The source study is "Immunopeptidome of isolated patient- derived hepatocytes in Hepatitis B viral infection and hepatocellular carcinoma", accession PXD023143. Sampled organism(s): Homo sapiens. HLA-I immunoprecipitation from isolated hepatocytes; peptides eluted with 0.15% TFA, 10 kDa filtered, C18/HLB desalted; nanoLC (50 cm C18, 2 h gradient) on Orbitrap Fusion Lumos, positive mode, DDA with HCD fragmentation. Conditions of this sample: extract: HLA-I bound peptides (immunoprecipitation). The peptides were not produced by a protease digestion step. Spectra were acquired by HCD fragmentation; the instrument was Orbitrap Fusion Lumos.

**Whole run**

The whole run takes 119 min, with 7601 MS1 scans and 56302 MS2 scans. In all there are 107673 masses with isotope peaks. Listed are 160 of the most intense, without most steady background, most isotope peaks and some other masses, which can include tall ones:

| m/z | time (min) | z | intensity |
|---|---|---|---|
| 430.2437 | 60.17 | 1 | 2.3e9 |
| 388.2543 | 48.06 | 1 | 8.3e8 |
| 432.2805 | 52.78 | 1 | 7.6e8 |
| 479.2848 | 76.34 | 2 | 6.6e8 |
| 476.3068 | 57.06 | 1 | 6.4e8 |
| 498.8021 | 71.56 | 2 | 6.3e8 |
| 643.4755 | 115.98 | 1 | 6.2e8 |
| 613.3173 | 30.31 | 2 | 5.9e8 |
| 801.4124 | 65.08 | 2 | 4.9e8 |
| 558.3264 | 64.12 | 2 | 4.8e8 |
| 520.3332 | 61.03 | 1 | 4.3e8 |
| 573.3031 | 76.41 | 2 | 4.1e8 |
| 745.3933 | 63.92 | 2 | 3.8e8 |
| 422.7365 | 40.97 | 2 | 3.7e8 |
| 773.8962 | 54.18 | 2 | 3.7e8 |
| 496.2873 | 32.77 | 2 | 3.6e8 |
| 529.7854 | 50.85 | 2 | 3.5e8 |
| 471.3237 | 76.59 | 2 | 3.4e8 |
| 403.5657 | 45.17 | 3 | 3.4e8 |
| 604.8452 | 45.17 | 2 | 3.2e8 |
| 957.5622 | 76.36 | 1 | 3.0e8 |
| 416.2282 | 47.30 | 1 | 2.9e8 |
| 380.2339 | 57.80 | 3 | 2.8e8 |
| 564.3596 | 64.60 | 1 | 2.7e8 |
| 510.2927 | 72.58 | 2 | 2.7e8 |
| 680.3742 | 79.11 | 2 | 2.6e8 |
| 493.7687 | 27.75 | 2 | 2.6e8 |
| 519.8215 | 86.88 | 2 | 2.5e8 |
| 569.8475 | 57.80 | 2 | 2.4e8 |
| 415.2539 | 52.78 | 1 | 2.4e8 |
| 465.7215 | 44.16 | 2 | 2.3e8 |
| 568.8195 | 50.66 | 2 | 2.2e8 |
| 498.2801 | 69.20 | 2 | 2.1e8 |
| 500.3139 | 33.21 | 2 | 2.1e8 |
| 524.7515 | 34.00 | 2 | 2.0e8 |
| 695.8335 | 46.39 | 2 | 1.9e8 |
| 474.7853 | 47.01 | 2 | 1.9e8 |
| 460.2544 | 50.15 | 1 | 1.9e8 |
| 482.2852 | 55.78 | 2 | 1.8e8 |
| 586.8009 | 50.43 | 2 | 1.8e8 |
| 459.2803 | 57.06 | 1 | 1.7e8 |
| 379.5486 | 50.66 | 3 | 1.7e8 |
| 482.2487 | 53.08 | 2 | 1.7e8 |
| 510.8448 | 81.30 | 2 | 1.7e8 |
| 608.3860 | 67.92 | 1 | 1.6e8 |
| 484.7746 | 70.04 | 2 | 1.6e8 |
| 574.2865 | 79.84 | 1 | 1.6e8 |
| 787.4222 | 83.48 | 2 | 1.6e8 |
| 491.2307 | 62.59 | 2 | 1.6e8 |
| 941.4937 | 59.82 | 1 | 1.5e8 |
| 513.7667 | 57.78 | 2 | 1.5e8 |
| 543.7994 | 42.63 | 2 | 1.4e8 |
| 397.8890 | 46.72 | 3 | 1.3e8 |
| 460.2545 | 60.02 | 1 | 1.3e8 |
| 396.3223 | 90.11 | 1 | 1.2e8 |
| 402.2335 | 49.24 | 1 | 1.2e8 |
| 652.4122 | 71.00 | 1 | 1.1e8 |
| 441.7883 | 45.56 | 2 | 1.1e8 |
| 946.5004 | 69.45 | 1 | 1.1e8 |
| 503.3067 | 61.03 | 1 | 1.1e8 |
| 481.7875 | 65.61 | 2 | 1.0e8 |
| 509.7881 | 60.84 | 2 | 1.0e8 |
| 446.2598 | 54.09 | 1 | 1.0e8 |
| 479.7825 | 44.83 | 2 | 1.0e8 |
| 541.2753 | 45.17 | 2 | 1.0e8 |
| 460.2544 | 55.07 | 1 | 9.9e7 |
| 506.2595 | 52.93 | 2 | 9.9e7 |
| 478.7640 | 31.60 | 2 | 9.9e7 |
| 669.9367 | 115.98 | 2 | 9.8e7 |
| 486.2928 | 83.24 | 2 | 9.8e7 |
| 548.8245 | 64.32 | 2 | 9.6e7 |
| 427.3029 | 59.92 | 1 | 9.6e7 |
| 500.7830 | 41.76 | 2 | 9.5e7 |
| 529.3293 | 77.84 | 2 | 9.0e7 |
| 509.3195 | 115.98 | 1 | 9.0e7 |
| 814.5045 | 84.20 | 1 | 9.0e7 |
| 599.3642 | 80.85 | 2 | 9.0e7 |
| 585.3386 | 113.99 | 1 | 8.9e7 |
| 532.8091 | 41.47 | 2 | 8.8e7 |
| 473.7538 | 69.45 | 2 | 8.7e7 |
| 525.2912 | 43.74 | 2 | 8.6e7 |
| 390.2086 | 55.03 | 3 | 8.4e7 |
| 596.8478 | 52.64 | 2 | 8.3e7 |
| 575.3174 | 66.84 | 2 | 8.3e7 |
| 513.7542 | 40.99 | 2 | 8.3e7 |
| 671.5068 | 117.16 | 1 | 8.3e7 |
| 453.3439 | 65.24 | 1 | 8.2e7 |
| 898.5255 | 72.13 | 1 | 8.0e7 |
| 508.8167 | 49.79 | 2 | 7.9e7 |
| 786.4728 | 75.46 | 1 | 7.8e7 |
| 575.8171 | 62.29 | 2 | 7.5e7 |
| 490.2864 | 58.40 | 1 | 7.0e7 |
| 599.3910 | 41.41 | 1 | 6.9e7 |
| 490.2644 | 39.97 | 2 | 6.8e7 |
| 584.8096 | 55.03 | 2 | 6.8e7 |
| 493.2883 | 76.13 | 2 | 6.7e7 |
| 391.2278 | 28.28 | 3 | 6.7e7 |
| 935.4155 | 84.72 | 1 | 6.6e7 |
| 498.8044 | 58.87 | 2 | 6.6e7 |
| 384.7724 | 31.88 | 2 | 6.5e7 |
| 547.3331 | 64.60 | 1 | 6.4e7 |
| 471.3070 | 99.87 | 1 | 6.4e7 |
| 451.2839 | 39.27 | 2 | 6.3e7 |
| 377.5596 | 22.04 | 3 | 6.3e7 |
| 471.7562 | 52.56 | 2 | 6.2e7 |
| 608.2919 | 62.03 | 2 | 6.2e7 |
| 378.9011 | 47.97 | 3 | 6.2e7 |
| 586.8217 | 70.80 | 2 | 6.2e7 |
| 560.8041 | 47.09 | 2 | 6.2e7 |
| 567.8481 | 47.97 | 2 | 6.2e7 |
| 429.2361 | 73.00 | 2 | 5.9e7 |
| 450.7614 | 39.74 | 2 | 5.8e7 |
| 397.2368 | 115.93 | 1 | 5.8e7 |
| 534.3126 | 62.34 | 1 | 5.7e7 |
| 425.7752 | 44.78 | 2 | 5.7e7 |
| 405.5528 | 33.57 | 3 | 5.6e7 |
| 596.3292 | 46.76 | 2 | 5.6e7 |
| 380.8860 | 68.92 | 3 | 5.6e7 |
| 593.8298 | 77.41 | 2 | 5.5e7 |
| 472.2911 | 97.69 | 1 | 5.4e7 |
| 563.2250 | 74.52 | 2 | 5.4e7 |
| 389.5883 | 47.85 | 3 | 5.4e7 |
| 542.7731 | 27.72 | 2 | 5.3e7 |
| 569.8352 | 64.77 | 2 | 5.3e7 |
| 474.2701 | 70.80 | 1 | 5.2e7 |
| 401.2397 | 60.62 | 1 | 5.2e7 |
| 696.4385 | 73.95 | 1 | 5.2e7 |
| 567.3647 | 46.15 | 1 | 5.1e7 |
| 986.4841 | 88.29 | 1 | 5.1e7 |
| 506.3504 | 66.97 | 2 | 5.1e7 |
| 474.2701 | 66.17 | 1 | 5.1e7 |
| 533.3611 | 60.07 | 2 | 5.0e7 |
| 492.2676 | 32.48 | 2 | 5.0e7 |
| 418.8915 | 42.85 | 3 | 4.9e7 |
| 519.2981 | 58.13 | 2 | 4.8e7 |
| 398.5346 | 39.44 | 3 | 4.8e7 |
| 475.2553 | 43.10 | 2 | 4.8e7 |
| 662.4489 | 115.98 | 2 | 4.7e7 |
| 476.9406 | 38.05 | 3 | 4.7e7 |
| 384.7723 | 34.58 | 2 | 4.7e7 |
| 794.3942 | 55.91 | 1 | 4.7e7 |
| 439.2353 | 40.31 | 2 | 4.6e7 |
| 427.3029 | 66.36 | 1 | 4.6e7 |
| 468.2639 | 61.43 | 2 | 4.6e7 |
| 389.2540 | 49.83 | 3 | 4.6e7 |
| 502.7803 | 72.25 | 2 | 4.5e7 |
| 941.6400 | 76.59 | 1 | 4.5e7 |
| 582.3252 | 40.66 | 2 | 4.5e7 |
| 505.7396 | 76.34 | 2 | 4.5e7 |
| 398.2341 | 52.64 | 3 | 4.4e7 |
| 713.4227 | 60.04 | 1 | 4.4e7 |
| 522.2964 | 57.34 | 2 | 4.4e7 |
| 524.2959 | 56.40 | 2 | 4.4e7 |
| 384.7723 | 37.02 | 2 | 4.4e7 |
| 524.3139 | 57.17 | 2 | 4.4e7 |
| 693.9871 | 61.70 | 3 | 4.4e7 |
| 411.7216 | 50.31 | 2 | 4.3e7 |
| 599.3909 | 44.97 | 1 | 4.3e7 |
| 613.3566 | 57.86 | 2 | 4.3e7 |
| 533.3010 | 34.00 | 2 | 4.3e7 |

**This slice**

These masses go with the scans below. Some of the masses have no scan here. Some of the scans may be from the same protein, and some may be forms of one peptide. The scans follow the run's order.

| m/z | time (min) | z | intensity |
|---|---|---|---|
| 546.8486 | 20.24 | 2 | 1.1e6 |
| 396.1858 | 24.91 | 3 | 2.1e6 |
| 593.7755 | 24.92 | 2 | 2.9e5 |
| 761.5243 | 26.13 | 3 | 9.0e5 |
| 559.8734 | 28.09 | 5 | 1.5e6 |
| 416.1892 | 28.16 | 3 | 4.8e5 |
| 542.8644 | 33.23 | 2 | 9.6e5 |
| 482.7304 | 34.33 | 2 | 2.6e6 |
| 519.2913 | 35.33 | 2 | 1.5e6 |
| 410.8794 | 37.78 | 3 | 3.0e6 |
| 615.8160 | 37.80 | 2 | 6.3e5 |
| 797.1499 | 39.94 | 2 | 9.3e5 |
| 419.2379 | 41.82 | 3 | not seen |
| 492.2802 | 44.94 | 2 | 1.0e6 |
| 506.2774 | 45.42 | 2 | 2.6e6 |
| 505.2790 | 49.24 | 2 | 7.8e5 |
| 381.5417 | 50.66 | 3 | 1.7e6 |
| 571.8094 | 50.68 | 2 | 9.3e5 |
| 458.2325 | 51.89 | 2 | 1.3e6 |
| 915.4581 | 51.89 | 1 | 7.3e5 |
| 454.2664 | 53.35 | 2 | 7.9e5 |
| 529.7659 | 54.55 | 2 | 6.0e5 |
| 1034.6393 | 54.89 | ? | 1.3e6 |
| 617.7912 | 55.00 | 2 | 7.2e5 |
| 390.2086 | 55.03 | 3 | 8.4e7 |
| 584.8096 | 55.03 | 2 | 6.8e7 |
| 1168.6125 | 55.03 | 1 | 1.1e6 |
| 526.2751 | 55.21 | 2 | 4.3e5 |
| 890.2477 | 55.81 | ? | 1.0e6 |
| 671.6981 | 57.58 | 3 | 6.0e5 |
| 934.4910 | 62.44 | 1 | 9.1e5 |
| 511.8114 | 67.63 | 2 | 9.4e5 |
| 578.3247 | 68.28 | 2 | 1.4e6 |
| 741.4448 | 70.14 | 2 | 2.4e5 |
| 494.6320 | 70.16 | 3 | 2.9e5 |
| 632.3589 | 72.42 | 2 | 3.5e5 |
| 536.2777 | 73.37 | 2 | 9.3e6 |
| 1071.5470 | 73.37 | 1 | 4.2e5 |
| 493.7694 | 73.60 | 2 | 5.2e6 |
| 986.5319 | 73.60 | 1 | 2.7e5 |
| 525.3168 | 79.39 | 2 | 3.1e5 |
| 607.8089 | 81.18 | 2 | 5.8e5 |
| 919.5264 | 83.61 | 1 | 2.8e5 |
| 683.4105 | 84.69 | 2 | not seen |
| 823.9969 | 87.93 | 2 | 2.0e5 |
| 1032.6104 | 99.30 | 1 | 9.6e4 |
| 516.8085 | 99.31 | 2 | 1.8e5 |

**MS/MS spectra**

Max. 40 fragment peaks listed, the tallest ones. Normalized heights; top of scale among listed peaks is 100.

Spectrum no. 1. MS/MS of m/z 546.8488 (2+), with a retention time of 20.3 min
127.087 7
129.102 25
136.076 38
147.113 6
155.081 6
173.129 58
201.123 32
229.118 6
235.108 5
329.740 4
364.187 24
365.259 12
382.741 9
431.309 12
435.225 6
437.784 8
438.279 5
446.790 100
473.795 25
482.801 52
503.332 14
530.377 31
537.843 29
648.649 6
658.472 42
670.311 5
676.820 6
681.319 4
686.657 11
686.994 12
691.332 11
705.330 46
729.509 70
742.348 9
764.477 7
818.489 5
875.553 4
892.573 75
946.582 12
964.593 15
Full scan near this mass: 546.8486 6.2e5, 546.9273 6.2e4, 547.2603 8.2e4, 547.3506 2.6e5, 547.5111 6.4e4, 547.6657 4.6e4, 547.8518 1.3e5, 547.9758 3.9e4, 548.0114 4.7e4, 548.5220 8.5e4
Top hit: SLYAKVRKK
Conf.: very strong
Close rivals: none close
Peak assignments:
m/z 147.113: y_1
m/z 431.309: y_3
m/z 530.377: y_4
m/z 658.472: y_5
m/z 329.740: y_5²⁺
m/z 729.509: y_6
m/z 365.259: y_6²⁺
m/z 892.573: y_7
m/z 446.790: y_7²⁺
m/z 503.332: y_8²⁺
m/z 201.123: b_2
m/z 364.187: b_3
m/z 435.225: b_4
m/z 818.489: b_7
m/z 946.582: b_8
m/z 473.795: b_8²⁺
m/z 129.102: y_1-H2O
m/z 875.553: y_7-NH3
m/z 438.279: y_7-NH3²⁺
m/z 173.129: a_2
m/z 537.843: p-H2O²⁺
m/z 235.108: YA internal
m/z 136.076: Y immonium

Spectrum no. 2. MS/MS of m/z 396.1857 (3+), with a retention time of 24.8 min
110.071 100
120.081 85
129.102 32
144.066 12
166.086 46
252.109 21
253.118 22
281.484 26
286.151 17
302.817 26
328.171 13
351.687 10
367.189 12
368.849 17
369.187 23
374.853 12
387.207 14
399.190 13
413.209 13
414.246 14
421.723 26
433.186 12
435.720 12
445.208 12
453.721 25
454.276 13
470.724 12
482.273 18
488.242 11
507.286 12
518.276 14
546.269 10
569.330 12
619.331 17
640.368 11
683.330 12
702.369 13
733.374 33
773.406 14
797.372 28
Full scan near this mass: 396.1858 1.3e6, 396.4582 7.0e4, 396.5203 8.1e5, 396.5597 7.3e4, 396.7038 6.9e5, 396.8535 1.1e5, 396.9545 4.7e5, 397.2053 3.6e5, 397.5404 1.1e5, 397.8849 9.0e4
Top hit: REM(ox)LHNHSF
Conf.: very strong
Close rivals: none close
Peak assignments:
m/z 166.086: y_1
m/z 253.118: y_2
m/z 286.151: b_2
m/z 433.186: b_3
m/z 546.269: b_4
m/z 683.330: b_5
m/z 797.372: b_6
m/z 399.190: b_6²⁺
m/z 369.187: b_3-CH4SO
m/z 482.273: b_4-CH4SO
m/z 619.331: b_5-CH4SO
m/z 733.374: b_6-CH4SO
m/z 518.276: a_4
m/z 374.853: p-CH4SO³⁺
m/z 252.109: HN internal
m/z 110.071: H immonium
m/z 120.081: F immonium

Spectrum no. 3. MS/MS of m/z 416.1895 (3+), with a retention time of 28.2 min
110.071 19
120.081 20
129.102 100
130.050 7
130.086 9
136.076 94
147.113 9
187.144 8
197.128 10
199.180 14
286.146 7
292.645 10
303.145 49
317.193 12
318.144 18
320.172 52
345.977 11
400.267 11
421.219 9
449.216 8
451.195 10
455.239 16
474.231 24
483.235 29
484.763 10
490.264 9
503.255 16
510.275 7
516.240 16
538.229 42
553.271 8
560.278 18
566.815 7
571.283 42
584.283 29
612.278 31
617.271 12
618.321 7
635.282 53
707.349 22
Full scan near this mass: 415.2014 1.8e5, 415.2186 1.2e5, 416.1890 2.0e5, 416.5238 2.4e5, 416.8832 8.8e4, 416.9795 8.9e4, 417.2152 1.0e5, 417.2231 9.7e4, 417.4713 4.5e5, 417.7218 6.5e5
Top hit: YRYEPSREM(ox)
Conf.: very strong
Close rivals: none close
Peak assignments:
m/z 451.195: y_3
m/z 538.229: y_4
m/z 635.282: y_5
m/z 318.144: y_5²⁺
m/z 320.172: b_2
m/z 483.235: b_3
m/z 612.278: b_4
m/z 474.231: y_4-CH4SO
m/z 571.283: y_5-CH4SO
m/z 617.271: y_5-H2O
m/z 286.146: y_5-CH4SO²⁺
m/z 303.145: b_2-NH3
m/z 455.239: a_3
m/z 584.283: a_4
m/z 449.216: RYE internal
m/z 136.076: Y immonium

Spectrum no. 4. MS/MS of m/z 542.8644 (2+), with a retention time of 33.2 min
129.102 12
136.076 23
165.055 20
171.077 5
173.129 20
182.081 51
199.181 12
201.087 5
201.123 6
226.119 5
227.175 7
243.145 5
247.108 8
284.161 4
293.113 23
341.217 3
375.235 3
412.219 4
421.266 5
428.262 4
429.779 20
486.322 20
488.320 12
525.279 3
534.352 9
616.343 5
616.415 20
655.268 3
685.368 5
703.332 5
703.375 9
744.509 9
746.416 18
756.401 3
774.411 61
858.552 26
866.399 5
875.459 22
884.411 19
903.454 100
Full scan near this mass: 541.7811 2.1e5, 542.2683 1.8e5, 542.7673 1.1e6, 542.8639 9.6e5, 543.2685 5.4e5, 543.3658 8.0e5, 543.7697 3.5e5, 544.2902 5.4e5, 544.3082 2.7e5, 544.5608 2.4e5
Top hit: ILNKKLLSR
Conf.: very strong
Close rivals: none close
Peak assignments:
m/z 375.235: y_3
m/z 488.320: y_4
m/z 616.415: y_5
m/z 744.509: y_6
m/z 858.552: y_7
m/z 429.779: y_7²⁺
m/z 486.322: y_8²⁺
m/z 227.175: b_2
m/z 341.217: b_3
m/z 421.266: y_7-NH3²⁺
m/z 199.181: a_2
m/z 534.352: p-NH3²⁺
Likely co-fragmented peptide: SLARTSSAEY, 2+, precursor 542.77. Ions: y_1 182.081, b_2 201.123, b_4 428.262, b_6 616.343, b_7 703.375, b_8 774.411, y_8 884.411, b_9 903.454

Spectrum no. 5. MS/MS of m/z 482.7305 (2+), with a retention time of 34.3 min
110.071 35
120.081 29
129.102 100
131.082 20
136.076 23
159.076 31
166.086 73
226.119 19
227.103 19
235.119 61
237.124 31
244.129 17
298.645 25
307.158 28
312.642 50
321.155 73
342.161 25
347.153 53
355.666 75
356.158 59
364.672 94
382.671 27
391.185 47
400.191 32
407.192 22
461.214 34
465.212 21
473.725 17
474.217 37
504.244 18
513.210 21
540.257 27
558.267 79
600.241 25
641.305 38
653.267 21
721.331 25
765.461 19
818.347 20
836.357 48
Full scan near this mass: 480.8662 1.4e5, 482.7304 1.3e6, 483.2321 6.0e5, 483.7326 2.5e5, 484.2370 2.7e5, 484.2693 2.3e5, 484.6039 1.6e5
Top hit: KDYPHSAF
Conf.: very strong
Close rivals: none close
Peak assignments:
m/z 166.086: y_1
m/z 237.124: y_2
m/z 461.214: y_4
m/z 558.267: y_5
m/z 721.331: y_6
m/z 836.357: y_7
m/z 244.129: b_2
m/z 407.192: b_3
m/z 504.244: b_4
m/z 641.305: b_5
m/z 321.155: b_5²⁺
m/z 364.672: b_6²⁺
m/z 400.191: b_7²⁺
m/z 540.257: y_5-H2O
m/z 818.347: y_7-H2O
m/z 226.119: b_2-H2O
m/z 227.103: b_2-NH3
m/z 312.642: b_5-NH3²⁺
m/z 355.666: b_6-H2O²⁺
m/z 356.158: b_6-NH3²⁺
m/z 391.185: b_7-H2O²⁺
m/z 473.725: p-H2O²⁺
m/z 474.217: p-NH3²⁺
m/z 131.082: SA-CO internal
m/z 159.076: SA internal
m/z 235.119: PH internal
m/z 513.210: DYPH internal
m/z 110.071: H immonium
m/z 120.081: F immonium
m/z 136.076: Y immonium

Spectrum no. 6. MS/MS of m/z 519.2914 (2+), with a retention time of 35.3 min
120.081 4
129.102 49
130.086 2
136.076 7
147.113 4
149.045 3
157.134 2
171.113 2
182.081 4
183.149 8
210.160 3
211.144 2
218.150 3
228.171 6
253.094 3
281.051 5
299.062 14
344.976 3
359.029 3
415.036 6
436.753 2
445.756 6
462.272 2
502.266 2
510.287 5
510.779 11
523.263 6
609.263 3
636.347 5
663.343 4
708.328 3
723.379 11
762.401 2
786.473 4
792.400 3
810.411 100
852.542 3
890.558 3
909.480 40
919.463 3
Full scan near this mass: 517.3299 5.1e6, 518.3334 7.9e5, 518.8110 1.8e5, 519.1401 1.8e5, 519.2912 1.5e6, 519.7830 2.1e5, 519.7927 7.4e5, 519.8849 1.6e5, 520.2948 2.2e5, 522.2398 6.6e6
Top hit: KVSSINSRF
Conf.: very strong
Close rivals: none close
Peak assignments:
m/z 523.263: y_4
m/z 636.347: y_5
m/z 723.379: y_6
m/z 810.411: y_7
m/z 909.480: y_8
m/z 228.171: b_2
m/z 436.753: b_8²⁺
m/z 792.400: y_7-H2O
m/z 210.160: b_2-H2O
m/z 211.144: b_2-NH3
m/z 510.287: p-H2O²⁺
m/z 510.779: p-NH3²⁺
m/z 120.081: F immonium

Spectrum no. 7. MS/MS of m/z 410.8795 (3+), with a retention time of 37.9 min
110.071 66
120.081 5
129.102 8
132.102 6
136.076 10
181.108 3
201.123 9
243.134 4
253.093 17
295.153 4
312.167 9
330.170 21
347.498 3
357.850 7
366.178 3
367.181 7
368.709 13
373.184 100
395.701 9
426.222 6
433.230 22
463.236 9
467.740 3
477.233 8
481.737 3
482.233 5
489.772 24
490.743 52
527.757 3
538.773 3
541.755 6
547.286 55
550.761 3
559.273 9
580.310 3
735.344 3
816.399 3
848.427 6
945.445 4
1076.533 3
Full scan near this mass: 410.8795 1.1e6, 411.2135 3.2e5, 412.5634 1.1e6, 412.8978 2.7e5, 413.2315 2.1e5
Top hit: HDLERRYEL
Conf.: very strong
Close rivals: none close
Peak assignments:
m/z 132.102: y_1
m/z 580.310: y_4
m/z 368.709: y_5²⁺
m/z 433.230: y_6²⁺
m/z 489.772: y_7²⁺
m/z 547.286: y_8²⁺
m/z 253.093: b_2
m/z 366.178: b_3
m/z 243.134: y_2-H2O
m/z 848.427: y_6-NH3
m/z 1076.533: y_8-NH3
m/z 538.773: y_8-NH3²⁺
m/z 395.701: b_6-NH3²⁺
m/z 477.233: b_7-NH3²⁺
m/z 541.755: b_8-NH3²⁺
m/z 110.071: H immonium
m/z 136.076: Y immonium

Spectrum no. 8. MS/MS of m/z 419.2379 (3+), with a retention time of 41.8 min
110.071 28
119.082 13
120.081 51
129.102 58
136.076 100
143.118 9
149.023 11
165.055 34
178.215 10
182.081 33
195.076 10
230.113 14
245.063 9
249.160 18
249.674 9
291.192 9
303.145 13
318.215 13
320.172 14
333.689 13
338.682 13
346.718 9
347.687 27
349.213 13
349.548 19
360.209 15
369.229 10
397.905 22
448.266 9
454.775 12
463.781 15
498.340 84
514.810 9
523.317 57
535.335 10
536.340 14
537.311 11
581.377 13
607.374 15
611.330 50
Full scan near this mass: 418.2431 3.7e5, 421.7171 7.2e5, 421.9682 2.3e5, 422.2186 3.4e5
Top hit: YRYKM(ox)PRLI
Conf.: moderate
Close rivals: none close
Peak assignments:
m/z 498.340: y_4
m/z 249.674: y_4²⁺
m/z 320.172: b_2
m/z 611.330: b_4
m/z 581.377: y_5-CH4SO
m/z 303.145: b_2-NH3
m/z 397.905: p-CH4SO³⁺
m/z 448.266: RYK internal
m/z 136.076: Y immonium

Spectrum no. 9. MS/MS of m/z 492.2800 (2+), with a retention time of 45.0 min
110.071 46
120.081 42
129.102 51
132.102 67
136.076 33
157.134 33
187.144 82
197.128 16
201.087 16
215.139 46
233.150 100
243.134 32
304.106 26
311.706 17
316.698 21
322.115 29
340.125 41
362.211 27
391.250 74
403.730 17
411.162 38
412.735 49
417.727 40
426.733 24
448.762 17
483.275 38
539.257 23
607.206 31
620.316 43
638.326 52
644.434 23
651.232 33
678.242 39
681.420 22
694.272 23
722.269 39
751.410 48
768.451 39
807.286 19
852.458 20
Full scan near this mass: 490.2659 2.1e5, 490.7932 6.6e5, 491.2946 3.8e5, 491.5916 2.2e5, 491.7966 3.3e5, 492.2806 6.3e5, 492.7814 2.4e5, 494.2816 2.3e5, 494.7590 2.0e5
Top hit: SDHAKVLTL
Conf.: very strong
Close rivals: none close
Peak assignments:
m/z 132.102: y_1
m/z 233.150: y_2
m/z 644.434: y_6
m/z 391.250: y_7²⁺
m/z 448.762: y_8²⁺
m/z 340.125: b_3
m/z 411.162: b_4
m/z 539.257: b_5
m/z 638.326: b_6
m/z 751.410: b_7
m/z 852.458: b_8
m/z 426.733: b_8²⁺
m/z 215.139: y_2-H2O
m/z 322.115: b_3-H2O
m/z 620.316: b_6-H2O
m/z 417.727: b_8-H2O²⁺
m/z 483.275: p-H2O²⁺
m/z 110.071: H immonium

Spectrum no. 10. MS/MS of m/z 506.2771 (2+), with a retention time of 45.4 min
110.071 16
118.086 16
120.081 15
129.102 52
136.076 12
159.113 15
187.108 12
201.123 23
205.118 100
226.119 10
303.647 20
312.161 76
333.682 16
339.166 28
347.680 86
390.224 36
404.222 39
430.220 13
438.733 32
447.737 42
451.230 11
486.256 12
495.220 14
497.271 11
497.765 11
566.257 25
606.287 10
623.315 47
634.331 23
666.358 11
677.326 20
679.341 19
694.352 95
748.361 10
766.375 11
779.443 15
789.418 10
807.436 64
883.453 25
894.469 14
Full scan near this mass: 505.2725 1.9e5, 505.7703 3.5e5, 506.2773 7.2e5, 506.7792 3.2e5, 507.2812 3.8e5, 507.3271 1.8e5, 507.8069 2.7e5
Top hit: KDIEHALSV
Conf.: very strong
Close rivals: none close
Peak assignments:
m/z 118.086: y_1
m/z 205.118: y_2
m/z 883.453: y_8
m/z 486.256: b_4
m/z 623.315: b_5
m/z 312.161: b_5²⁺
m/z 694.352: b_6
m/z 347.680: b_6²⁺
m/z 807.436: b_7
m/z 404.222: b_7²⁺
m/z 894.469: b_8
m/z 447.737: b_8²⁺
m/z 187.108: y_2-H2O
m/z 226.119: b_2-H2O
m/z 606.287: b_5-NH3
m/z 303.647: b_5-NH3²⁺
m/z 677.326: b_6-NH3
m/z 339.166: b_6-NH3²⁺
m/z 789.418: b_7-H2O
m/z 438.733: b_8-H2O²⁺
m/z 666.358: a_6
m/z 779.443: a_7
m/z 497.271: p-H2O²⁺
m/z 497.765: p-NH3²⁺
m/z 201.123: LS internal
m/z 451.230: IEHA internal
m/z 495.220: DIEH internal
m/z 110.071: H immonium

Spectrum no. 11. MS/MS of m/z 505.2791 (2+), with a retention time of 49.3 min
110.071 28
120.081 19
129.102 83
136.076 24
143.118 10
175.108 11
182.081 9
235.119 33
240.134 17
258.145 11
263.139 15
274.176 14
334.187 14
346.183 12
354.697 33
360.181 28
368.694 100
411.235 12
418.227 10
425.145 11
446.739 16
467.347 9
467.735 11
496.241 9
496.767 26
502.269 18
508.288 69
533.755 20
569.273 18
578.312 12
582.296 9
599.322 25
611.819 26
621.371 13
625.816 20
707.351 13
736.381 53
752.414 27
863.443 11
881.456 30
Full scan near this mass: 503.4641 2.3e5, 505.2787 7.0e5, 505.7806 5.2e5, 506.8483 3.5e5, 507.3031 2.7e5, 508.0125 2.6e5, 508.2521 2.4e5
Top hit: KEMLPHVGV
Conf.: very strong
Close rivals: none close
Peak assignments:
m/z 175.108: y_2
m/z 274.176: y_3
m/z 411.235: y_4
m/z 508.288: y_5
m/z 621.371: y_6
m/z 752.414: y_7
m/z 881.456: y_8
m/z 258.145: b_2
m/z 502.269: b_4
m/z 599.322: b_5
m/z 736.381: b_6
m/z 368.694: b_6²⁺
m/z 418.227: b_7²⁺
m/z 446.739: b_8²⁺
m/z 863.443: y_8-H2O
m/z 240.134: b_2-H2O
m/z 582.296: b_5-NH3
m/z 360.181: b_6-NH3²⁺
m/z 496.767: p-NH3²⁺
m/z 235.119: PH internal
m/z 334.187: PHV internal
m/z 110.071: H immonium

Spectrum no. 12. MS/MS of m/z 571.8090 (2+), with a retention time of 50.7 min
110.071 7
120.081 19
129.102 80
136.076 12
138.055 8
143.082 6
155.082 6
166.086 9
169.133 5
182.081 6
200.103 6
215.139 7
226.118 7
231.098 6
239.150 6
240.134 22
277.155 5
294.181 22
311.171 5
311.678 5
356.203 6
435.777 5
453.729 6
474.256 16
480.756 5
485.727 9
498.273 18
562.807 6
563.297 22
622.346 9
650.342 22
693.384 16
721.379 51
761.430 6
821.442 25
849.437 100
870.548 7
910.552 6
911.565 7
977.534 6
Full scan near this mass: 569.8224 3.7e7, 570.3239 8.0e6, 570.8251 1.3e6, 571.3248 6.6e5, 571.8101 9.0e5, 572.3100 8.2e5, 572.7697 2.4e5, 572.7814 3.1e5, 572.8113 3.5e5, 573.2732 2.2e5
Top hit: AQRFFAQKF
Conf.: very strong
Close rivals: none close
Peak assignments:
m/z 166.086: y_1
m/z 294.181: y_2
m/z 200.103: b_2
m/z 356.203: b_3
m/z 650.342: b_5
m/z 721.379: b_6
m/z 849.437: b_7
m/z 977.534: b_8
m/z 277.155: y_2-NH3
m/z 480.756: b_8-NH3²⁺
m/z 622.346: a_5
m/z 693.384: a_6
m/z 821.442: a_7
m/z 562.807: p-H2O²⁺
m/z 563.297: p-NH3²⁺
m/z 120.081: F immonium

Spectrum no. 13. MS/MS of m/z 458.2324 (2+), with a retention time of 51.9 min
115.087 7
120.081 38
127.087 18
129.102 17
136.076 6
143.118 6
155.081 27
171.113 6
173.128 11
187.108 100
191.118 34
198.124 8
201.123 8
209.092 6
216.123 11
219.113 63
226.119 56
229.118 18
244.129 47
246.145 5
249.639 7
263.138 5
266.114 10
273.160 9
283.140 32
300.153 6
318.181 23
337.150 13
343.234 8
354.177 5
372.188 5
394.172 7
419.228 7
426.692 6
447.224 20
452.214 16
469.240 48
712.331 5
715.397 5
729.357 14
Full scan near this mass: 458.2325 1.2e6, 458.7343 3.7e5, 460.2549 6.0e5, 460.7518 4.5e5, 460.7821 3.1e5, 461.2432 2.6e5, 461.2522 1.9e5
Top hit: FAVEPQGPA
Conf.: very strong
Close rivals: none close
Peak assignments:
m/z 187.108: y_2
m/z 244.129: y_3
m/z 372.188: y_4
m/z 469.240: y_5
m/z 219.113: b_2
m/z 318.181: b_3
m/z 447.224: b_4
m/z 729.357: b_7
m/z 226.119: y_3-H2O
m/z 354.177: y_4-H2O
m/z 452.214: y_5-NH3
m/z 712.331: b_7-NH3
m/z 191.118: a_2
m/z 419.228: a_4
m/z 127.087: GP-CO internal
m/z 143.118: AV-CO internal
m/z 155.081: GP internal
m/z 171.113: AV internal
m/z 201.123: VE-CO internal
m/z 229.118: VE internal
m/z 283.140: PQG internal
m/z 300.153: AVE internal
m/z 120.081: F immonium

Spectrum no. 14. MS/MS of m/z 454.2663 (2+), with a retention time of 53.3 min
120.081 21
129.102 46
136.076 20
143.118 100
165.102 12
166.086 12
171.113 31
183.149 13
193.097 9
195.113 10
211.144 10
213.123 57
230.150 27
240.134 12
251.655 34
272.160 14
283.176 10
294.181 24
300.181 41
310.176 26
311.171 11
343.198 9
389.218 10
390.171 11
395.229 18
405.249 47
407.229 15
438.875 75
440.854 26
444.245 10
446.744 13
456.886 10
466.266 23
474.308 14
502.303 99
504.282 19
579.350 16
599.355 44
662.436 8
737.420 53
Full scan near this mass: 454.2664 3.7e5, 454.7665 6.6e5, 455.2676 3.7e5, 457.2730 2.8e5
Top hit: AVSAIATKF
Conf.: very strong
Close rivals: none close
Peak assignments:
m/z 166.086: y_1
m/z 294.181: y_2
m/z 395.229: y_3
m/z 466.266: y_4
m/z 579.350: y_5
m/z 737.420: y_7
m/z 171.113: b_2
m/z 240.134: b_3-H2O
m/z 311.171: b_4-H2O
m/z 143.118: a_2
m/z 230.150: a_3
m/z 272.160: SAI internal
m/z 343.198: SAIA internal
m/z 120.081: F immonium

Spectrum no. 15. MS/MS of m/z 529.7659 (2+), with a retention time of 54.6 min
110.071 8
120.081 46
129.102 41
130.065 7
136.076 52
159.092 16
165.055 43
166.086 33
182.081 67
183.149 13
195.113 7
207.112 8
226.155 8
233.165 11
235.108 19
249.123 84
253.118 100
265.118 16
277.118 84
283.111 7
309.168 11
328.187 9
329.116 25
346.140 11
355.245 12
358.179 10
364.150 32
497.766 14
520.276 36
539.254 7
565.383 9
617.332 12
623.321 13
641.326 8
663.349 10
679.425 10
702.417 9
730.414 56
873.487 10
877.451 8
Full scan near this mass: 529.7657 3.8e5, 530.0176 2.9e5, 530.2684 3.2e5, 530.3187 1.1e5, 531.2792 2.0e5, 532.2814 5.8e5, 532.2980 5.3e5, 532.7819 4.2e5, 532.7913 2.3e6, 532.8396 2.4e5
Top hit: KVEYPIM(ox)Y
Conf.: very strong
Close rivals: none close
Peak assignments:
m/z 182.081: y_1
m/z 329.116: y_2
m/z 539.254: y_4
m/z 520.276: b_4
m/z 617.332: b_5
m/z 309.168: b_5²⁺
m/z 730.414: b_6
m/z 877.451: b_7
m/z 265.118: y_2-CH4SO
m/z 702.417: a_6
m/z 497.766: p-CH4SO²⁺
m/z 358.179: PIM(ox) internal
m/z 136.076: Y immonium

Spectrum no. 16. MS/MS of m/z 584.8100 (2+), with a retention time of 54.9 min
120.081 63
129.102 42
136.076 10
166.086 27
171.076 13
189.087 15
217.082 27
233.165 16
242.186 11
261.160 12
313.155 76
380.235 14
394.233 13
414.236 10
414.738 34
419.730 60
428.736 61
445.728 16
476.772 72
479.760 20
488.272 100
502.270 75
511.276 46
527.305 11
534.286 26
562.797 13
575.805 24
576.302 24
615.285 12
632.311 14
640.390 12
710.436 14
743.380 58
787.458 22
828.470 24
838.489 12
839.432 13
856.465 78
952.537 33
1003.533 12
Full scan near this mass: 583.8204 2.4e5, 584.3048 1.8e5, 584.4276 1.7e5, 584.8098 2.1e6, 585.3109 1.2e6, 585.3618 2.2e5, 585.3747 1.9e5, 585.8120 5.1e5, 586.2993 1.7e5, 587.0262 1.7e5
Top hit: TDNQRKLFF
Conf.: very strong
Close rivals: none close
Peak assignments:
m/z 166.086: y_1
m/z 313.155: y_2
m/z 710.436: y_5
m/z 838.489: y_6
m/z 952.537: y_7
m/z 476.772: y_7²⁺
m/z 534.286: y_8²⁺
m/z 217.082: b_2
m/z 615.285: b_5
m/z 743.380: b_6
m/z 856.465: b_7
m/z 428.736: b_7²⁺
m/z 1003.533: b_8
m/z 502.270: b_8²⁺
m/z 839.432: b_7-NH3
m/z 419.730: b_7-H2O²⁺
m/z 189.087: a_2
m/z 828.470: a_7
m/z 575.805: p-H2O²⁺
m/z 576.302: p-NH3²⁺
m/z 233.165: LF-CO internal
m/z 242.186: KL internal
m/z 261.160: LF internal
m/z 527.305: NQRK internal
m/z 120.081: F immonium

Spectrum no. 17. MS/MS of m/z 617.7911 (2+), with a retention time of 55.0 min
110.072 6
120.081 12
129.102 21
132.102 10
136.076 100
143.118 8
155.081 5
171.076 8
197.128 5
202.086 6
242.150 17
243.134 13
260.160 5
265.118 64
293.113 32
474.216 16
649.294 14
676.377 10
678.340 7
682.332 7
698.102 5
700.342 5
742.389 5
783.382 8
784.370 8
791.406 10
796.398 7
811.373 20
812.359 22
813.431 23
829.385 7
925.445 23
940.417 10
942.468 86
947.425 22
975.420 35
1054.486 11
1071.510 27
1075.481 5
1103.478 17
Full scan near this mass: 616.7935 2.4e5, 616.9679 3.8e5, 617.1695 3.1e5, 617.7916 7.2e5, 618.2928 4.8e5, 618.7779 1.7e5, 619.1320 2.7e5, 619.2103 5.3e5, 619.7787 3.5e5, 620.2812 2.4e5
Top hit: YEEARYYQL
Conf.: very strong
Close rivals: none close
Peak assignments:
m/z 132.102: y_1
m/z 260.160: y_2
m/z 742.389: y_5
m/z 813.431: y_6
m/z 942.468: y_7
m/z 1071.510: y_8
m/z 293.113: b_2
m/z 649.294: b_5
m/z 812.359: b_6
m/z 975.420: b_7
m/z 1103.478: b_8
m/z 242.150: y_2-H2O
m/z 243.134: y_2-NH3
m/z 796.398: y_6-NH3
m/z 925.445: y_7-NH3
m/z 1054.486: y_8-NH3
m/z 265.118: a_2
m/z 947.425: a_7
m/z 1075.481: a_8
m/z 136.076: Y immonium

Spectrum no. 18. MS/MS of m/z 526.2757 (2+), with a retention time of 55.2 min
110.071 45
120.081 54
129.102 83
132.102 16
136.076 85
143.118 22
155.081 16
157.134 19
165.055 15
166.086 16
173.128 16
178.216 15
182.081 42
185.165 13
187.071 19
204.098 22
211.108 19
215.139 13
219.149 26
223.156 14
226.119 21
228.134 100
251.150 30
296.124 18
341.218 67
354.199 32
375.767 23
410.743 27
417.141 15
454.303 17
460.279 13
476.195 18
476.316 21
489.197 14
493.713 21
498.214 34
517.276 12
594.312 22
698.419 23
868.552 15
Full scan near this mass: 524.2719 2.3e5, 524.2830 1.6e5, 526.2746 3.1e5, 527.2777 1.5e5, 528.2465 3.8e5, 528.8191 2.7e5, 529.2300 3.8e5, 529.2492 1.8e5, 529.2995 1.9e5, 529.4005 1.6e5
Top hit: VQIITSNNY
Conf.: very strong
Close rivals: none close
Peak assignments:
m/z 182.081: y_1
m/z 296.124: y_2
m/z 228.134: b_2
m/z 341.218: b_3
m/z 454.303: b_4
m/z 211.108: b_2-NH3
m/z 136.076: Y immonium

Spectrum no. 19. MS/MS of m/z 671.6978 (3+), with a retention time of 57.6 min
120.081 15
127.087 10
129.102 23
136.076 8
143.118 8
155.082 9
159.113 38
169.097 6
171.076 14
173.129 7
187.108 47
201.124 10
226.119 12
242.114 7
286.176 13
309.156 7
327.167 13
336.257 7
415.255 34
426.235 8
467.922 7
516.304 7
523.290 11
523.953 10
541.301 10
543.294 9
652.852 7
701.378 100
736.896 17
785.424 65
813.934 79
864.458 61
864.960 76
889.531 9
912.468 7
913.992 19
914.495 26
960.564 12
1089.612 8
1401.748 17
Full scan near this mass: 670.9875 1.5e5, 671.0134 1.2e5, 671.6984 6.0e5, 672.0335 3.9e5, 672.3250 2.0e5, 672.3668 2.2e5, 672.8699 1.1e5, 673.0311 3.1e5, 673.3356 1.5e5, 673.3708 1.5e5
Top hit: no confident match

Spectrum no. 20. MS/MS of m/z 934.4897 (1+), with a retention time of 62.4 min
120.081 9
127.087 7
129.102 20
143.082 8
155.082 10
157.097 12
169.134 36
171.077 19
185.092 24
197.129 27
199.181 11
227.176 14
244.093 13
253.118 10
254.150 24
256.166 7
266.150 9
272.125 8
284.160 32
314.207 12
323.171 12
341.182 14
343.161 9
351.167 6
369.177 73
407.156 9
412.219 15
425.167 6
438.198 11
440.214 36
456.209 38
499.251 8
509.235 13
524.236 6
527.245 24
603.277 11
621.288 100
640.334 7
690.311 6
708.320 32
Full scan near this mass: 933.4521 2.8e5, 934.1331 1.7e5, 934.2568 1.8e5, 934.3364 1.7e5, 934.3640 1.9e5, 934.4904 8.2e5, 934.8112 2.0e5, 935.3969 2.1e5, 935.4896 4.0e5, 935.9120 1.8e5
Top hit: IISPVGDAY
Conf.: very strong
Close rivals: none close
Peak assignments:
m/z 253.118: y_2
m/z 425.167: y_4
m/z 524.236: y_5
m/z 621.288: y_6
m/z 708.320: y_7
m/z 227.176: b_2
m/z 314.207: b_3
m/z 407.156: y_4-H2O
m/z 603.277: y_6-H2O
m/z 690.311: y_7-H2O
m/z 199.181: a_2
m/z 244.093: GDA internal
m/z 254.150: PVG internal
m/z 266.150: SPV-H2O internal
m/z 272.125: VGD internal
m/z 284.160: SPV internal
m/z 341.182: SPVG internal
m/z 343.161: VGDA internal
m/z 369.177: PVGD internal
m/z 440.214: PVGDA internal

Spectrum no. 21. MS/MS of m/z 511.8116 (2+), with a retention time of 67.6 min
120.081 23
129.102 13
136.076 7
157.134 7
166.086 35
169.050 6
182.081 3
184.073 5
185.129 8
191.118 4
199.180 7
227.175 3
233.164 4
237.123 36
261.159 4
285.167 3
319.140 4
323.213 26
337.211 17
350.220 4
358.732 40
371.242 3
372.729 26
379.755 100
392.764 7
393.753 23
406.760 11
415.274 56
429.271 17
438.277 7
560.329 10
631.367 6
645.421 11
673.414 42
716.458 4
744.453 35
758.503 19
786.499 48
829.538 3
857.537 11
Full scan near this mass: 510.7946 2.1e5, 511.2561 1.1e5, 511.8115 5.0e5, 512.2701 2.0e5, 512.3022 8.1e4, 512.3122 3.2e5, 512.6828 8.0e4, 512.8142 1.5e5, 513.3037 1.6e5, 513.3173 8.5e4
Top hit: GARKFLIAF
Conf.: very strong
Close rivals: none close
Peak assignments:
m/z 166.086: y_1
m/z 237.123: y_2
m/z 285.167: b_3
m/z 560.329: b_5
m/z 673.414: b_6
m/z 337.211: b_6²⁺
m/z 786.499: b_7
m/z 393.753: b_7²⁺
m/z 857.537: b_8
m/z 429.271: b_8²⁺
m/z 645.421: a_6
m/z 758.503: a_7
m/z 829.538: a_8
m/z 120.081: F immonium

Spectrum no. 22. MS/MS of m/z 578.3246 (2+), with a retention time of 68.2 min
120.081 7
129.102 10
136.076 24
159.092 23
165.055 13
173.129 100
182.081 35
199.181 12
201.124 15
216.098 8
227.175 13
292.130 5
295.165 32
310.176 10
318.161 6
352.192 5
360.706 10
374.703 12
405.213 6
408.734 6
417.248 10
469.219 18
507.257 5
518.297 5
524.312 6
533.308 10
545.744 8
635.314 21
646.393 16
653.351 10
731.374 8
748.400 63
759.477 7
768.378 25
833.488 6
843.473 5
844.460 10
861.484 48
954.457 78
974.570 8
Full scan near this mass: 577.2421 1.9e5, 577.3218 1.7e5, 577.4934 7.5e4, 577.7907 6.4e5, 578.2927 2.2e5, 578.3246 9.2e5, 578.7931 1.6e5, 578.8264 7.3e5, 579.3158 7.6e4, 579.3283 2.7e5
Top hit: SQKYQILLY
Conf.: strong
Close rivals: none close
Peak assignments:
m/z 182.081: y_1
m/z 295.165: y_2
m/z 216.098: b_2
m/z 507.257: b_4
m/z 635.314: b_5
m/z 318.161: b_5²⁺
m/z 748.400: b_6
m/z 374.703: b_6²⁺
m/z 861.484: b_7
m/z 974.570: b_8
m/z 731.374: b_6-NH3
m/z 843.473: b_7-H2O
m/z 844.460: b_7-NH3
m/z 833.488: a_7
m/z 405.213: YQI internal
m/z 518.297: YQIL internal
m/z 533.308: KYQI internal
m/z 136.076: Y immonium

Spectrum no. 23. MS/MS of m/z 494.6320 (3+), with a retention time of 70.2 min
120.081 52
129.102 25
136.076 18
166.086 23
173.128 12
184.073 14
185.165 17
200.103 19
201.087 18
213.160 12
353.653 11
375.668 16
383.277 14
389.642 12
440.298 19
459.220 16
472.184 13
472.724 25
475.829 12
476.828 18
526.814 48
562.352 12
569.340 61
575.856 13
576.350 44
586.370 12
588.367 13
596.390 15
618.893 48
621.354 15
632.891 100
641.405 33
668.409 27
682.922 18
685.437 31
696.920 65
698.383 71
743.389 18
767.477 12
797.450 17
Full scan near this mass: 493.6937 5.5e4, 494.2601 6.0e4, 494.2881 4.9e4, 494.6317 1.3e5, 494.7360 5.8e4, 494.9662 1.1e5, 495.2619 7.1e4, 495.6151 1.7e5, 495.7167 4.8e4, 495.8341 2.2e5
Top hit: RLLGEEVVRVLQA
Conf.: very strong
Close rivals: none close
Peak assignments:
m/z 586.370: y_5
m/z 685.437: y_6
m/z 383.277: b_3
m/z 440.298: b_4
m/z 569.340: b_5
m/z 698.383: b_6
m/z 797.450: b_7
m/z 526.814: b_9²⁺
m/z 576.350: b_10²⁺
m/z 632.891: b_11²⁺
m/z 696.920: b_12²⁺
m/z 200.103: y_2-H2O
m/z 201.087: y_2-NH3
m/z 668.409: y_6-NH3
m/z 767.477: y_7-NH3
m/z 185.165: VL-CO internal
m/z 213.160: VL internal

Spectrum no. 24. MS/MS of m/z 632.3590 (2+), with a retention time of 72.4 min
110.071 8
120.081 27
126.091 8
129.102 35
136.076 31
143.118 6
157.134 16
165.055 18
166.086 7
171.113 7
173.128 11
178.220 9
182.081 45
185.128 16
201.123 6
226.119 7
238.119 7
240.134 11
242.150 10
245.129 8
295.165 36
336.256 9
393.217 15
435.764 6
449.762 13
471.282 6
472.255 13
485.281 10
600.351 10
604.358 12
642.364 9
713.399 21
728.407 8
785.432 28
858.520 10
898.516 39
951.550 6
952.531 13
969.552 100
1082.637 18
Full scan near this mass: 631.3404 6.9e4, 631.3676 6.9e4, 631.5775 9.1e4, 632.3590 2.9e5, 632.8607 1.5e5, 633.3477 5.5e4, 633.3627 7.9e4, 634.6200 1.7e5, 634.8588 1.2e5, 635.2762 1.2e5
Top hit: KQPFVQGLALY
Conf.: very strong
Close rivals: none close
Peak assignments:
m/z 182.081: y_1
m/z 295.165: y_2
m/z 600.351: b_5
m/z 728.407: b_6
m/z 785.432: b_7
m/z 393.217: b_7²⁺
m/z 898.516: b_8
m/z 449.762: b_8²⁺
m/z 969.552: b_9
m/z 485.281: b_9²⁺
m/z 1082.637: b_10
m/z 240.134: b_2-NH3
m/z 951.550: b_9-H2O
m/z 952.531: b_9-NH3
m/z 143.118: GL-CO internal
m/z 157.134: LA-CO internal
m/z 171.113: GL internal
m/z 185.128: LA internal
m/z 226.119: QP internal
m/z 242.150: GLA internal
m/z 245.129: PF internal
m/z 472.255: QPFV internal
m/z 642.364: PFVQGL internal
m/z 120.081: F immonium
m/z 136.076: Y immonium

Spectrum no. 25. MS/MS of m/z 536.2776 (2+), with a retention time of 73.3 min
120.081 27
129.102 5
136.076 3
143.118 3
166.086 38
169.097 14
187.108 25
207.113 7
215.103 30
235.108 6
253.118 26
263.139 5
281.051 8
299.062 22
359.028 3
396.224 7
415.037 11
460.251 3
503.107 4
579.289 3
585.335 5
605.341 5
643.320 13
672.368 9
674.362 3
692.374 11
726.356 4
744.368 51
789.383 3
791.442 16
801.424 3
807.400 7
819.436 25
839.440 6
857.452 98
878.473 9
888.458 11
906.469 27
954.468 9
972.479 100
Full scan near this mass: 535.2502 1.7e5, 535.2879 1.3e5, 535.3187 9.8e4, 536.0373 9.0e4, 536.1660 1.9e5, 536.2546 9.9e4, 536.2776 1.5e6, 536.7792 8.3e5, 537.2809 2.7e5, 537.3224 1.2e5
Top hit: VDLTRSFSF
Conf.: very strong
Close rivals: none close
Peak assignments:
m/z 166.086: y_1
m/z 253.118: y_2
m/z 643.320: y_5
m/z 744.368: y_6
m/z 857.452: y_7
m/z 972.479: y_8
m/z 215.103: b_2
m/z 585.335: b_5
m/z 672.368: b_6
m/z 819.436: b_7
m/z 906.469: b_8
m/z 235.108: y_2-H2O
m/z 726.356: y_6-H2O
m/z 839.440: y_7-H2O
m/z 954.468: y_8-H2O
m/z 801.424: b_7-H2O
m/z 888.458: b_8-H2O
m/z 187.108: a_2
m/z 791.442: a_7
m/z 878.473: a_8
m/z 120.081: F immonium

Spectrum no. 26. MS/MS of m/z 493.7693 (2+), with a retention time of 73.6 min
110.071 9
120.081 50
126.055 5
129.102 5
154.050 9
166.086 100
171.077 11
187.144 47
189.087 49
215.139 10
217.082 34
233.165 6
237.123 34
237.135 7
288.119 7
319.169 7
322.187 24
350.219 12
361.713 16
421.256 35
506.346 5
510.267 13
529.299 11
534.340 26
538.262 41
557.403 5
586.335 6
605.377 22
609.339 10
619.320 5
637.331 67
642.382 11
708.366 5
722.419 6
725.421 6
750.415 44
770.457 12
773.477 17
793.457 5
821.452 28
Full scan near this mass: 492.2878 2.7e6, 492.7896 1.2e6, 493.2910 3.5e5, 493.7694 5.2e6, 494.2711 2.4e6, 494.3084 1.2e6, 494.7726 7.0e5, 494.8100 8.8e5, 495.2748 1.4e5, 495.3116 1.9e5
Top hit: SEALHVLAF
Conf.: very strong
Close rivals: none close
Peak assignments:
m/z 166.086: y_1
m/z 237.123: y_2
m/z 586.335: y_5
m/z 770.457: y_7
m/z 217.082: b_2
m/z 288.119: b_3
m/z 538.262: b_5
m/z 637.331: b_6
m/z 319.169: b_6²⁺
m/z 750.415: b_7
m/z 821.452: b_8
m/z 619.320: b_6-H2O
m/z 189.087: a_2
m/z 510.267: a_5
m/z 609.339: a_6
m/z 722.419: a_7
m/z 793.457: a_8
m/z 237.135: HV internal
m/z 322.187: ALH internal
m/z 350.219: LHV internal
m/z 421.256: ALHV internal
m/z 110.071: H immonium
m/z 120.081: F immonium

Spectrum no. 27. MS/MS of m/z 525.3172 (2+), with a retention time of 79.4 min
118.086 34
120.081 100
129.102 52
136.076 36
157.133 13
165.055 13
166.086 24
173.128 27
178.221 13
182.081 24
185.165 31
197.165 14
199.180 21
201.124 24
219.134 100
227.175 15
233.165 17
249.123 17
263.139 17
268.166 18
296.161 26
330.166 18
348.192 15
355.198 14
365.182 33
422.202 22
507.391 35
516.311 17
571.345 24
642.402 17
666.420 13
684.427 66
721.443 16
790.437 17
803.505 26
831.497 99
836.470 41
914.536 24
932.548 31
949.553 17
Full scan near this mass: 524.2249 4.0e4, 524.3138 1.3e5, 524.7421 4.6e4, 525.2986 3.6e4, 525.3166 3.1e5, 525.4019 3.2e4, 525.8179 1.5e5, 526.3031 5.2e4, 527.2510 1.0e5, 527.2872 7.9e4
Top hit: KILSELFTV
Conf.: very strong
Close rivals: none close
Peak assignments:
m/z 118.086: y_1
m/z 219.134: y_2
m/z 571.345: b_5
m/z 684.427: b_6
m/z 831.497: b_7
m/z 932.548: b_8
m/z 201.124: y_2-H2O
m/z 348.192: y_3-H2O
m/z 790.437: y_7-H2O
m/z 666.420: b_6-H2O
m/z 914.536: b_8-H2O
m/z 803.505: a_7
m/z 516.311: p-H2O²⁺
m/z 199.180: IL-CO internal
m/z 227.175: IL internal
m/z 249.123: FT internal
m/z 330.166: LSE internal
m/z 120.081: F immonium

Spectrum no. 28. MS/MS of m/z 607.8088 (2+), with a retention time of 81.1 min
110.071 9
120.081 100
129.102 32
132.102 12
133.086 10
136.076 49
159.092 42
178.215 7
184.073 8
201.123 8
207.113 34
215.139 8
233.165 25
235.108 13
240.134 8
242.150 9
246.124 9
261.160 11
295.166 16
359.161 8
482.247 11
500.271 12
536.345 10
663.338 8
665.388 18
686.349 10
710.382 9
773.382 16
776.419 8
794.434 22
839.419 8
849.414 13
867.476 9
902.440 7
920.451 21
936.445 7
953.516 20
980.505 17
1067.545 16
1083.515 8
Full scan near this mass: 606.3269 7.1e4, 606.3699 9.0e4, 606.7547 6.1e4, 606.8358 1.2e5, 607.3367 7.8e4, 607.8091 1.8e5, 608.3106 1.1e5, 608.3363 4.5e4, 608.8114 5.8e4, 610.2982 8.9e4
Top hit: FSWEEKLYL
Conf.: very strong
Close rivals: none close
Peak assignments:
m/z 132.102: y_1
m/z 295.166: y_2
m/z 536.345: y_4
m/z 665.388: y_5
m/z 794.434: y_6
m/z 980.505: y_7
m/z 1067.545: y_8
m/z 235.108: b_2
m/z 920.451: b_7
m/z 1083.515: b_8
m/z 776.419: y_6-H2O
m/z 482.247: y_7-NH3²⁺
m/z 902.440: b_7-H2O
m/z 207.113: a_2
m/z 500.271: EEKL internal
m/z 120.081: F immonium
m/z 136.076: Y immonium
m/z 159.092: W immonium

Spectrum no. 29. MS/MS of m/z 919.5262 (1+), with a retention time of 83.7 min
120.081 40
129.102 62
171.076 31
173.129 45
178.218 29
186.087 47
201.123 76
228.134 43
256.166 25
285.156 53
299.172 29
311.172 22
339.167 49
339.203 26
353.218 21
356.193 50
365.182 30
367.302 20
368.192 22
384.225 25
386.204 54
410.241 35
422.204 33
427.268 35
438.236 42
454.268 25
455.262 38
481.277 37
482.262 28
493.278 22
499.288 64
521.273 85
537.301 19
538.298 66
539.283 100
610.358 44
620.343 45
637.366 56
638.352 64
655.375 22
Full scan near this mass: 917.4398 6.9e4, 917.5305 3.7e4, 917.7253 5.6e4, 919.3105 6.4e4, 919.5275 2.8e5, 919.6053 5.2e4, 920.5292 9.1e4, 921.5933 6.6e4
Top hit: TVANLGVVF
Conf.: very strong
Close rivals: none close
Peak assignments:
m/z 201.123: b_2
m/z 386.204: b_4
m/z 499.288: b_5
m/z 655.375: b_7
m/z 368.192: b_4-H2O
m/z 481.277: b_5-H2O
m/z 482.262: b_5-NH3
m/z 538.298: b_6-H2O
m/z 539.283: b_6-NH3
m/z 637.366: b_7-H2O
m/z 638.352: b_7-NH3
m/z 173.129: a_2
m/z 186.087: AN internal
m/z 228.134: NL internal
m/z 256.166: GVV internal
m/z 285.156: VAN internal
m/z 299.172: ANL internal
m/z 356.193: ANLG internal
m/z 384.225: NLGV internal
m/z 120.081: F immonium

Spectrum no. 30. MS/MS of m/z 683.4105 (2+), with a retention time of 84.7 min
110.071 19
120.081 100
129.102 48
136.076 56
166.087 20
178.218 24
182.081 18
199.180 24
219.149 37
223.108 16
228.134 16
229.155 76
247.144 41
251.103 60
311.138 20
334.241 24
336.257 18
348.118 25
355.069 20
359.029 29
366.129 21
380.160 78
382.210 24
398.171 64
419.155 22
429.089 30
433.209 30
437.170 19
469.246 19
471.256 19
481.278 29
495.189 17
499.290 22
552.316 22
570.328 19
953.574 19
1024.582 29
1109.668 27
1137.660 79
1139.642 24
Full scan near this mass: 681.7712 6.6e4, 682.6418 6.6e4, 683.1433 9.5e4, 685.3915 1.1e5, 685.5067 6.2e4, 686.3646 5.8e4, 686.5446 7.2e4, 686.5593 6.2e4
Top hit: unknown

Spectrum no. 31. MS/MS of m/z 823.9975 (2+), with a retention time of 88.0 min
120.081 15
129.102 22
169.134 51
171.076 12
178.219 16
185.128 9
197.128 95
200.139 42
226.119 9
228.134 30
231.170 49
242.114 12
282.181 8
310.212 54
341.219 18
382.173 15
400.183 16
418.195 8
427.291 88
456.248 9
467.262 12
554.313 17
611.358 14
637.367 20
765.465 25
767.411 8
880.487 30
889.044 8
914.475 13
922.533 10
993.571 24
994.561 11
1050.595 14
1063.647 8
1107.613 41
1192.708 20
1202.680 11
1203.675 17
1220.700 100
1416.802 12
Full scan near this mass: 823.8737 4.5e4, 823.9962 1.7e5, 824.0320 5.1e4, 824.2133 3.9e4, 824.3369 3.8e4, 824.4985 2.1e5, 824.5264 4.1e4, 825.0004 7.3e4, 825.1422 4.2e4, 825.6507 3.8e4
Top hit: NLLDKPQLQGIPVLV
Conf.: very strong
Close rivals: none close
Peak assignments:
m/z 231.170: y_2
m/z 427.291: y_4
m/z 1063.647: y_10
m/z 228.134: b_2
m/z 341.219: b_3
m/z 456.248: b_4
m/z 922.533: b_8
m/z 1050.595: b_9
m/z 1107.613: b_10
m/z 554.313: b_10²⁺
m/z 1220.700: b_11
m/z 1202.680: b_11-H2O
m/z 1203.675: b_11-NH3
m/z 200.139: a_2
m/z 1192.708: a_11
m/z 169.134: PV-CO internal
m/z 197.128: PV internal
m/z 226.119: PQ internal
m/z 310.212: IPV internal
m/z 467.262: PQLQ internal
m/z 637.367: PQLQGI internal

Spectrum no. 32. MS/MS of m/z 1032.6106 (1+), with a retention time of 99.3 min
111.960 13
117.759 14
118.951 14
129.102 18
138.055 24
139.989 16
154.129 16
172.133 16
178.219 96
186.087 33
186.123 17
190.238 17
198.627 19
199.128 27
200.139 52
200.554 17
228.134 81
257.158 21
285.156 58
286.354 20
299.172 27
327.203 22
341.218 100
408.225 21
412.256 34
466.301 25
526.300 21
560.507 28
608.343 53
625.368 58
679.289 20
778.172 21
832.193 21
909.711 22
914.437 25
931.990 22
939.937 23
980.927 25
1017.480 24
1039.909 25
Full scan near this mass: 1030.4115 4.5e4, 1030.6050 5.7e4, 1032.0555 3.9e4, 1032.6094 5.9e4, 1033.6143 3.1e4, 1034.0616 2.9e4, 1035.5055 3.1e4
Top hit: NLIANVLYL
Conf.: very strong
Close rivals: none close
Peak assignments:
m/z 228.134: b_2
m/z 341.218: b_3
m/z 412.256: b_4
m/z 526.300: b_5
m/z 625.368: b_6
m/z 608.343: b_6-NH3
m/z 200.139: a_2
m/z 285.156: ANV internal
m/z 299.172: IAN internal
m/z 327.203: NVL internal

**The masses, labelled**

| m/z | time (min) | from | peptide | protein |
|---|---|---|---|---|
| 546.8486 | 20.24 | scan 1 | SLYAKVRKK | TNS3 |
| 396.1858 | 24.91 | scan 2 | REM(ox)LHNHSF | MLH1 |
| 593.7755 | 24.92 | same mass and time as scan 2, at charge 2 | REM(ox)LHNHSF | MLH1 |
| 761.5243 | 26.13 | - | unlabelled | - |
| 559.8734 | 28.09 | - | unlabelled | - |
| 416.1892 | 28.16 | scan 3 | YRYEPSREM(ox) | SERINC1 |
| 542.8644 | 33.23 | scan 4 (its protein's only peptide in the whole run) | ILNKKLLSR | C2CD2 (rests on one peptide) |
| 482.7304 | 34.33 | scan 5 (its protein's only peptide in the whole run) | KDYPHSAF | NAB1 (rests on one peptide) |
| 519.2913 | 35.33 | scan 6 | KVSSINSRF | EXOSC1 |
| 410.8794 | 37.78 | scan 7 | HDLERRYEL | EHBP1 |
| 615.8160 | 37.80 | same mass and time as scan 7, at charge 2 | HDLERRYEL | EHBP1 |
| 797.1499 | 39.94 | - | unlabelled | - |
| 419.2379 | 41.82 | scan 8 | YRYKM(ox)PRLI (uncertain) | EIF5, if the peptide is right |
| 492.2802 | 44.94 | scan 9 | SDHAKVLTL | EIF5 |
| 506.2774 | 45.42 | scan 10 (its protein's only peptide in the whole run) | KDIEHALSV | TOR1A (rests on one peptide) |
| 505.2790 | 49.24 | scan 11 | KEMLPHVGV | POLR2B |
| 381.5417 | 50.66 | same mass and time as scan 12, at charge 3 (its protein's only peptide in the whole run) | AQRFFAQKF | DENR (rests on one peptide) |
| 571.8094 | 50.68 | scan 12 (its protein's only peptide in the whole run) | AQRFFAQKF | DENR (rests on one peptide) |
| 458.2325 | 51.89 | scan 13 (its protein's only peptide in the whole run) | FAVEPQGPA | NUP35 (rests on one peptide) |
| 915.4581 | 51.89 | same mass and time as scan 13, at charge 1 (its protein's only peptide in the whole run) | FAVEPQGPA | NUP35 (rests on one peptide) |
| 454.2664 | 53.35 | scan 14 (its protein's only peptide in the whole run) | AVSAIATKF | CRYM (rests on one peptide) |
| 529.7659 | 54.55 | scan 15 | KVEYPIM(ox)Y | MGST3 |
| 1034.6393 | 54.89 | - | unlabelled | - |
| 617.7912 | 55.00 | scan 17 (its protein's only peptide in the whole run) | YEEARYYQL | KCTD15 (rests on one peptide) |
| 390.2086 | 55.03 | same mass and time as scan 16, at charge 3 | TDNQRKLFF | TNS3 (or a close relative) |
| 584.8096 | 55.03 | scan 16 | TDNQRKLFF | TNS3 (or a close relative) |
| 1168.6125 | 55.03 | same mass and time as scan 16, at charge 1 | TDNQRKLFF | TNS3 (or a close relative) |
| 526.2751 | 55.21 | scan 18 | VQIITSNNY | G2E3 |
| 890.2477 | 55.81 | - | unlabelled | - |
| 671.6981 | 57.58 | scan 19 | unlabelled | - |
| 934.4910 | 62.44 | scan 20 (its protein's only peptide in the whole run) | IISPVGDAY | NMNAT1 (rests on one peptide) |
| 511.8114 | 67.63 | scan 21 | GARKFLIAF | FTCD |
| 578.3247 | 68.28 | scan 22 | SQKYQILLY | CTSA |
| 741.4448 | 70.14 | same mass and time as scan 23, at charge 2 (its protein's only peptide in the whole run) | RLLGEEVVRVLQA | TELO2 (rests on one peptide) |
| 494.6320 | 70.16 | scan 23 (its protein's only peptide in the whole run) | RLLGEEVVRVLQA | TELO2 (rests on one peptide) |
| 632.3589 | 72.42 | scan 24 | KQPFVQGLALY | AGT |
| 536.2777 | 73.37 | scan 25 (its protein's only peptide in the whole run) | VDLTRSFSF | GMPR2 (rests on one peptide) |
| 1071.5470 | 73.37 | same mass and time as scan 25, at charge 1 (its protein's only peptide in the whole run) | VDLTRSFSF | GMPR2 (rests on one peptide) |
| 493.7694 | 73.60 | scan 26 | SEALHVLAF | IFIT2 |
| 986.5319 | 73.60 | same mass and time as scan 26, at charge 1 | SEALHVLAF | IFIT2 |
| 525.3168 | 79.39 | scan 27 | KILSELFTV | G2E3 |
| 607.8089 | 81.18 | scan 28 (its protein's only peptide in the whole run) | FSWEEKLYL | HPX (rests on one peptide) |
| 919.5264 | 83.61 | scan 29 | TVANLGVVF | ARHGAP10 (or a close relative) |
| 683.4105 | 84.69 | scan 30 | unlabelled | - |
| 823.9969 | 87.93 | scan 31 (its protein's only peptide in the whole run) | NLLDKPQLQGIPVLV | ARL8A (or a close relative) (rests on one peptide) |
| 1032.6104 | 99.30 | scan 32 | NLIANVLYL | CTSA |
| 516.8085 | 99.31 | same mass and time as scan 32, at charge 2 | NLIANVLYL | CTSA |

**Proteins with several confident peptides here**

- Scans 1 and 16: 2 peptides of Tensin-3 (TNS3, Q68CZ2). These scans cover residues 352-360 and 1361-1369 of its 1445 residues. 1 of the peptides could also come from a close relative.
- Scans 18 and 27: 2 peptides of G2/M phase-specific E3 ubiquitin-protein ligase (G2E3, Q7L622). These scans cover residues 130-138 and 593-601 of its 706 residues.
- Scans 22 and 32: 2 peptides of Lysosomal protective protein (CTSA, P10619). These scans cover residues 118-126 and 387-395 of its 480 residues.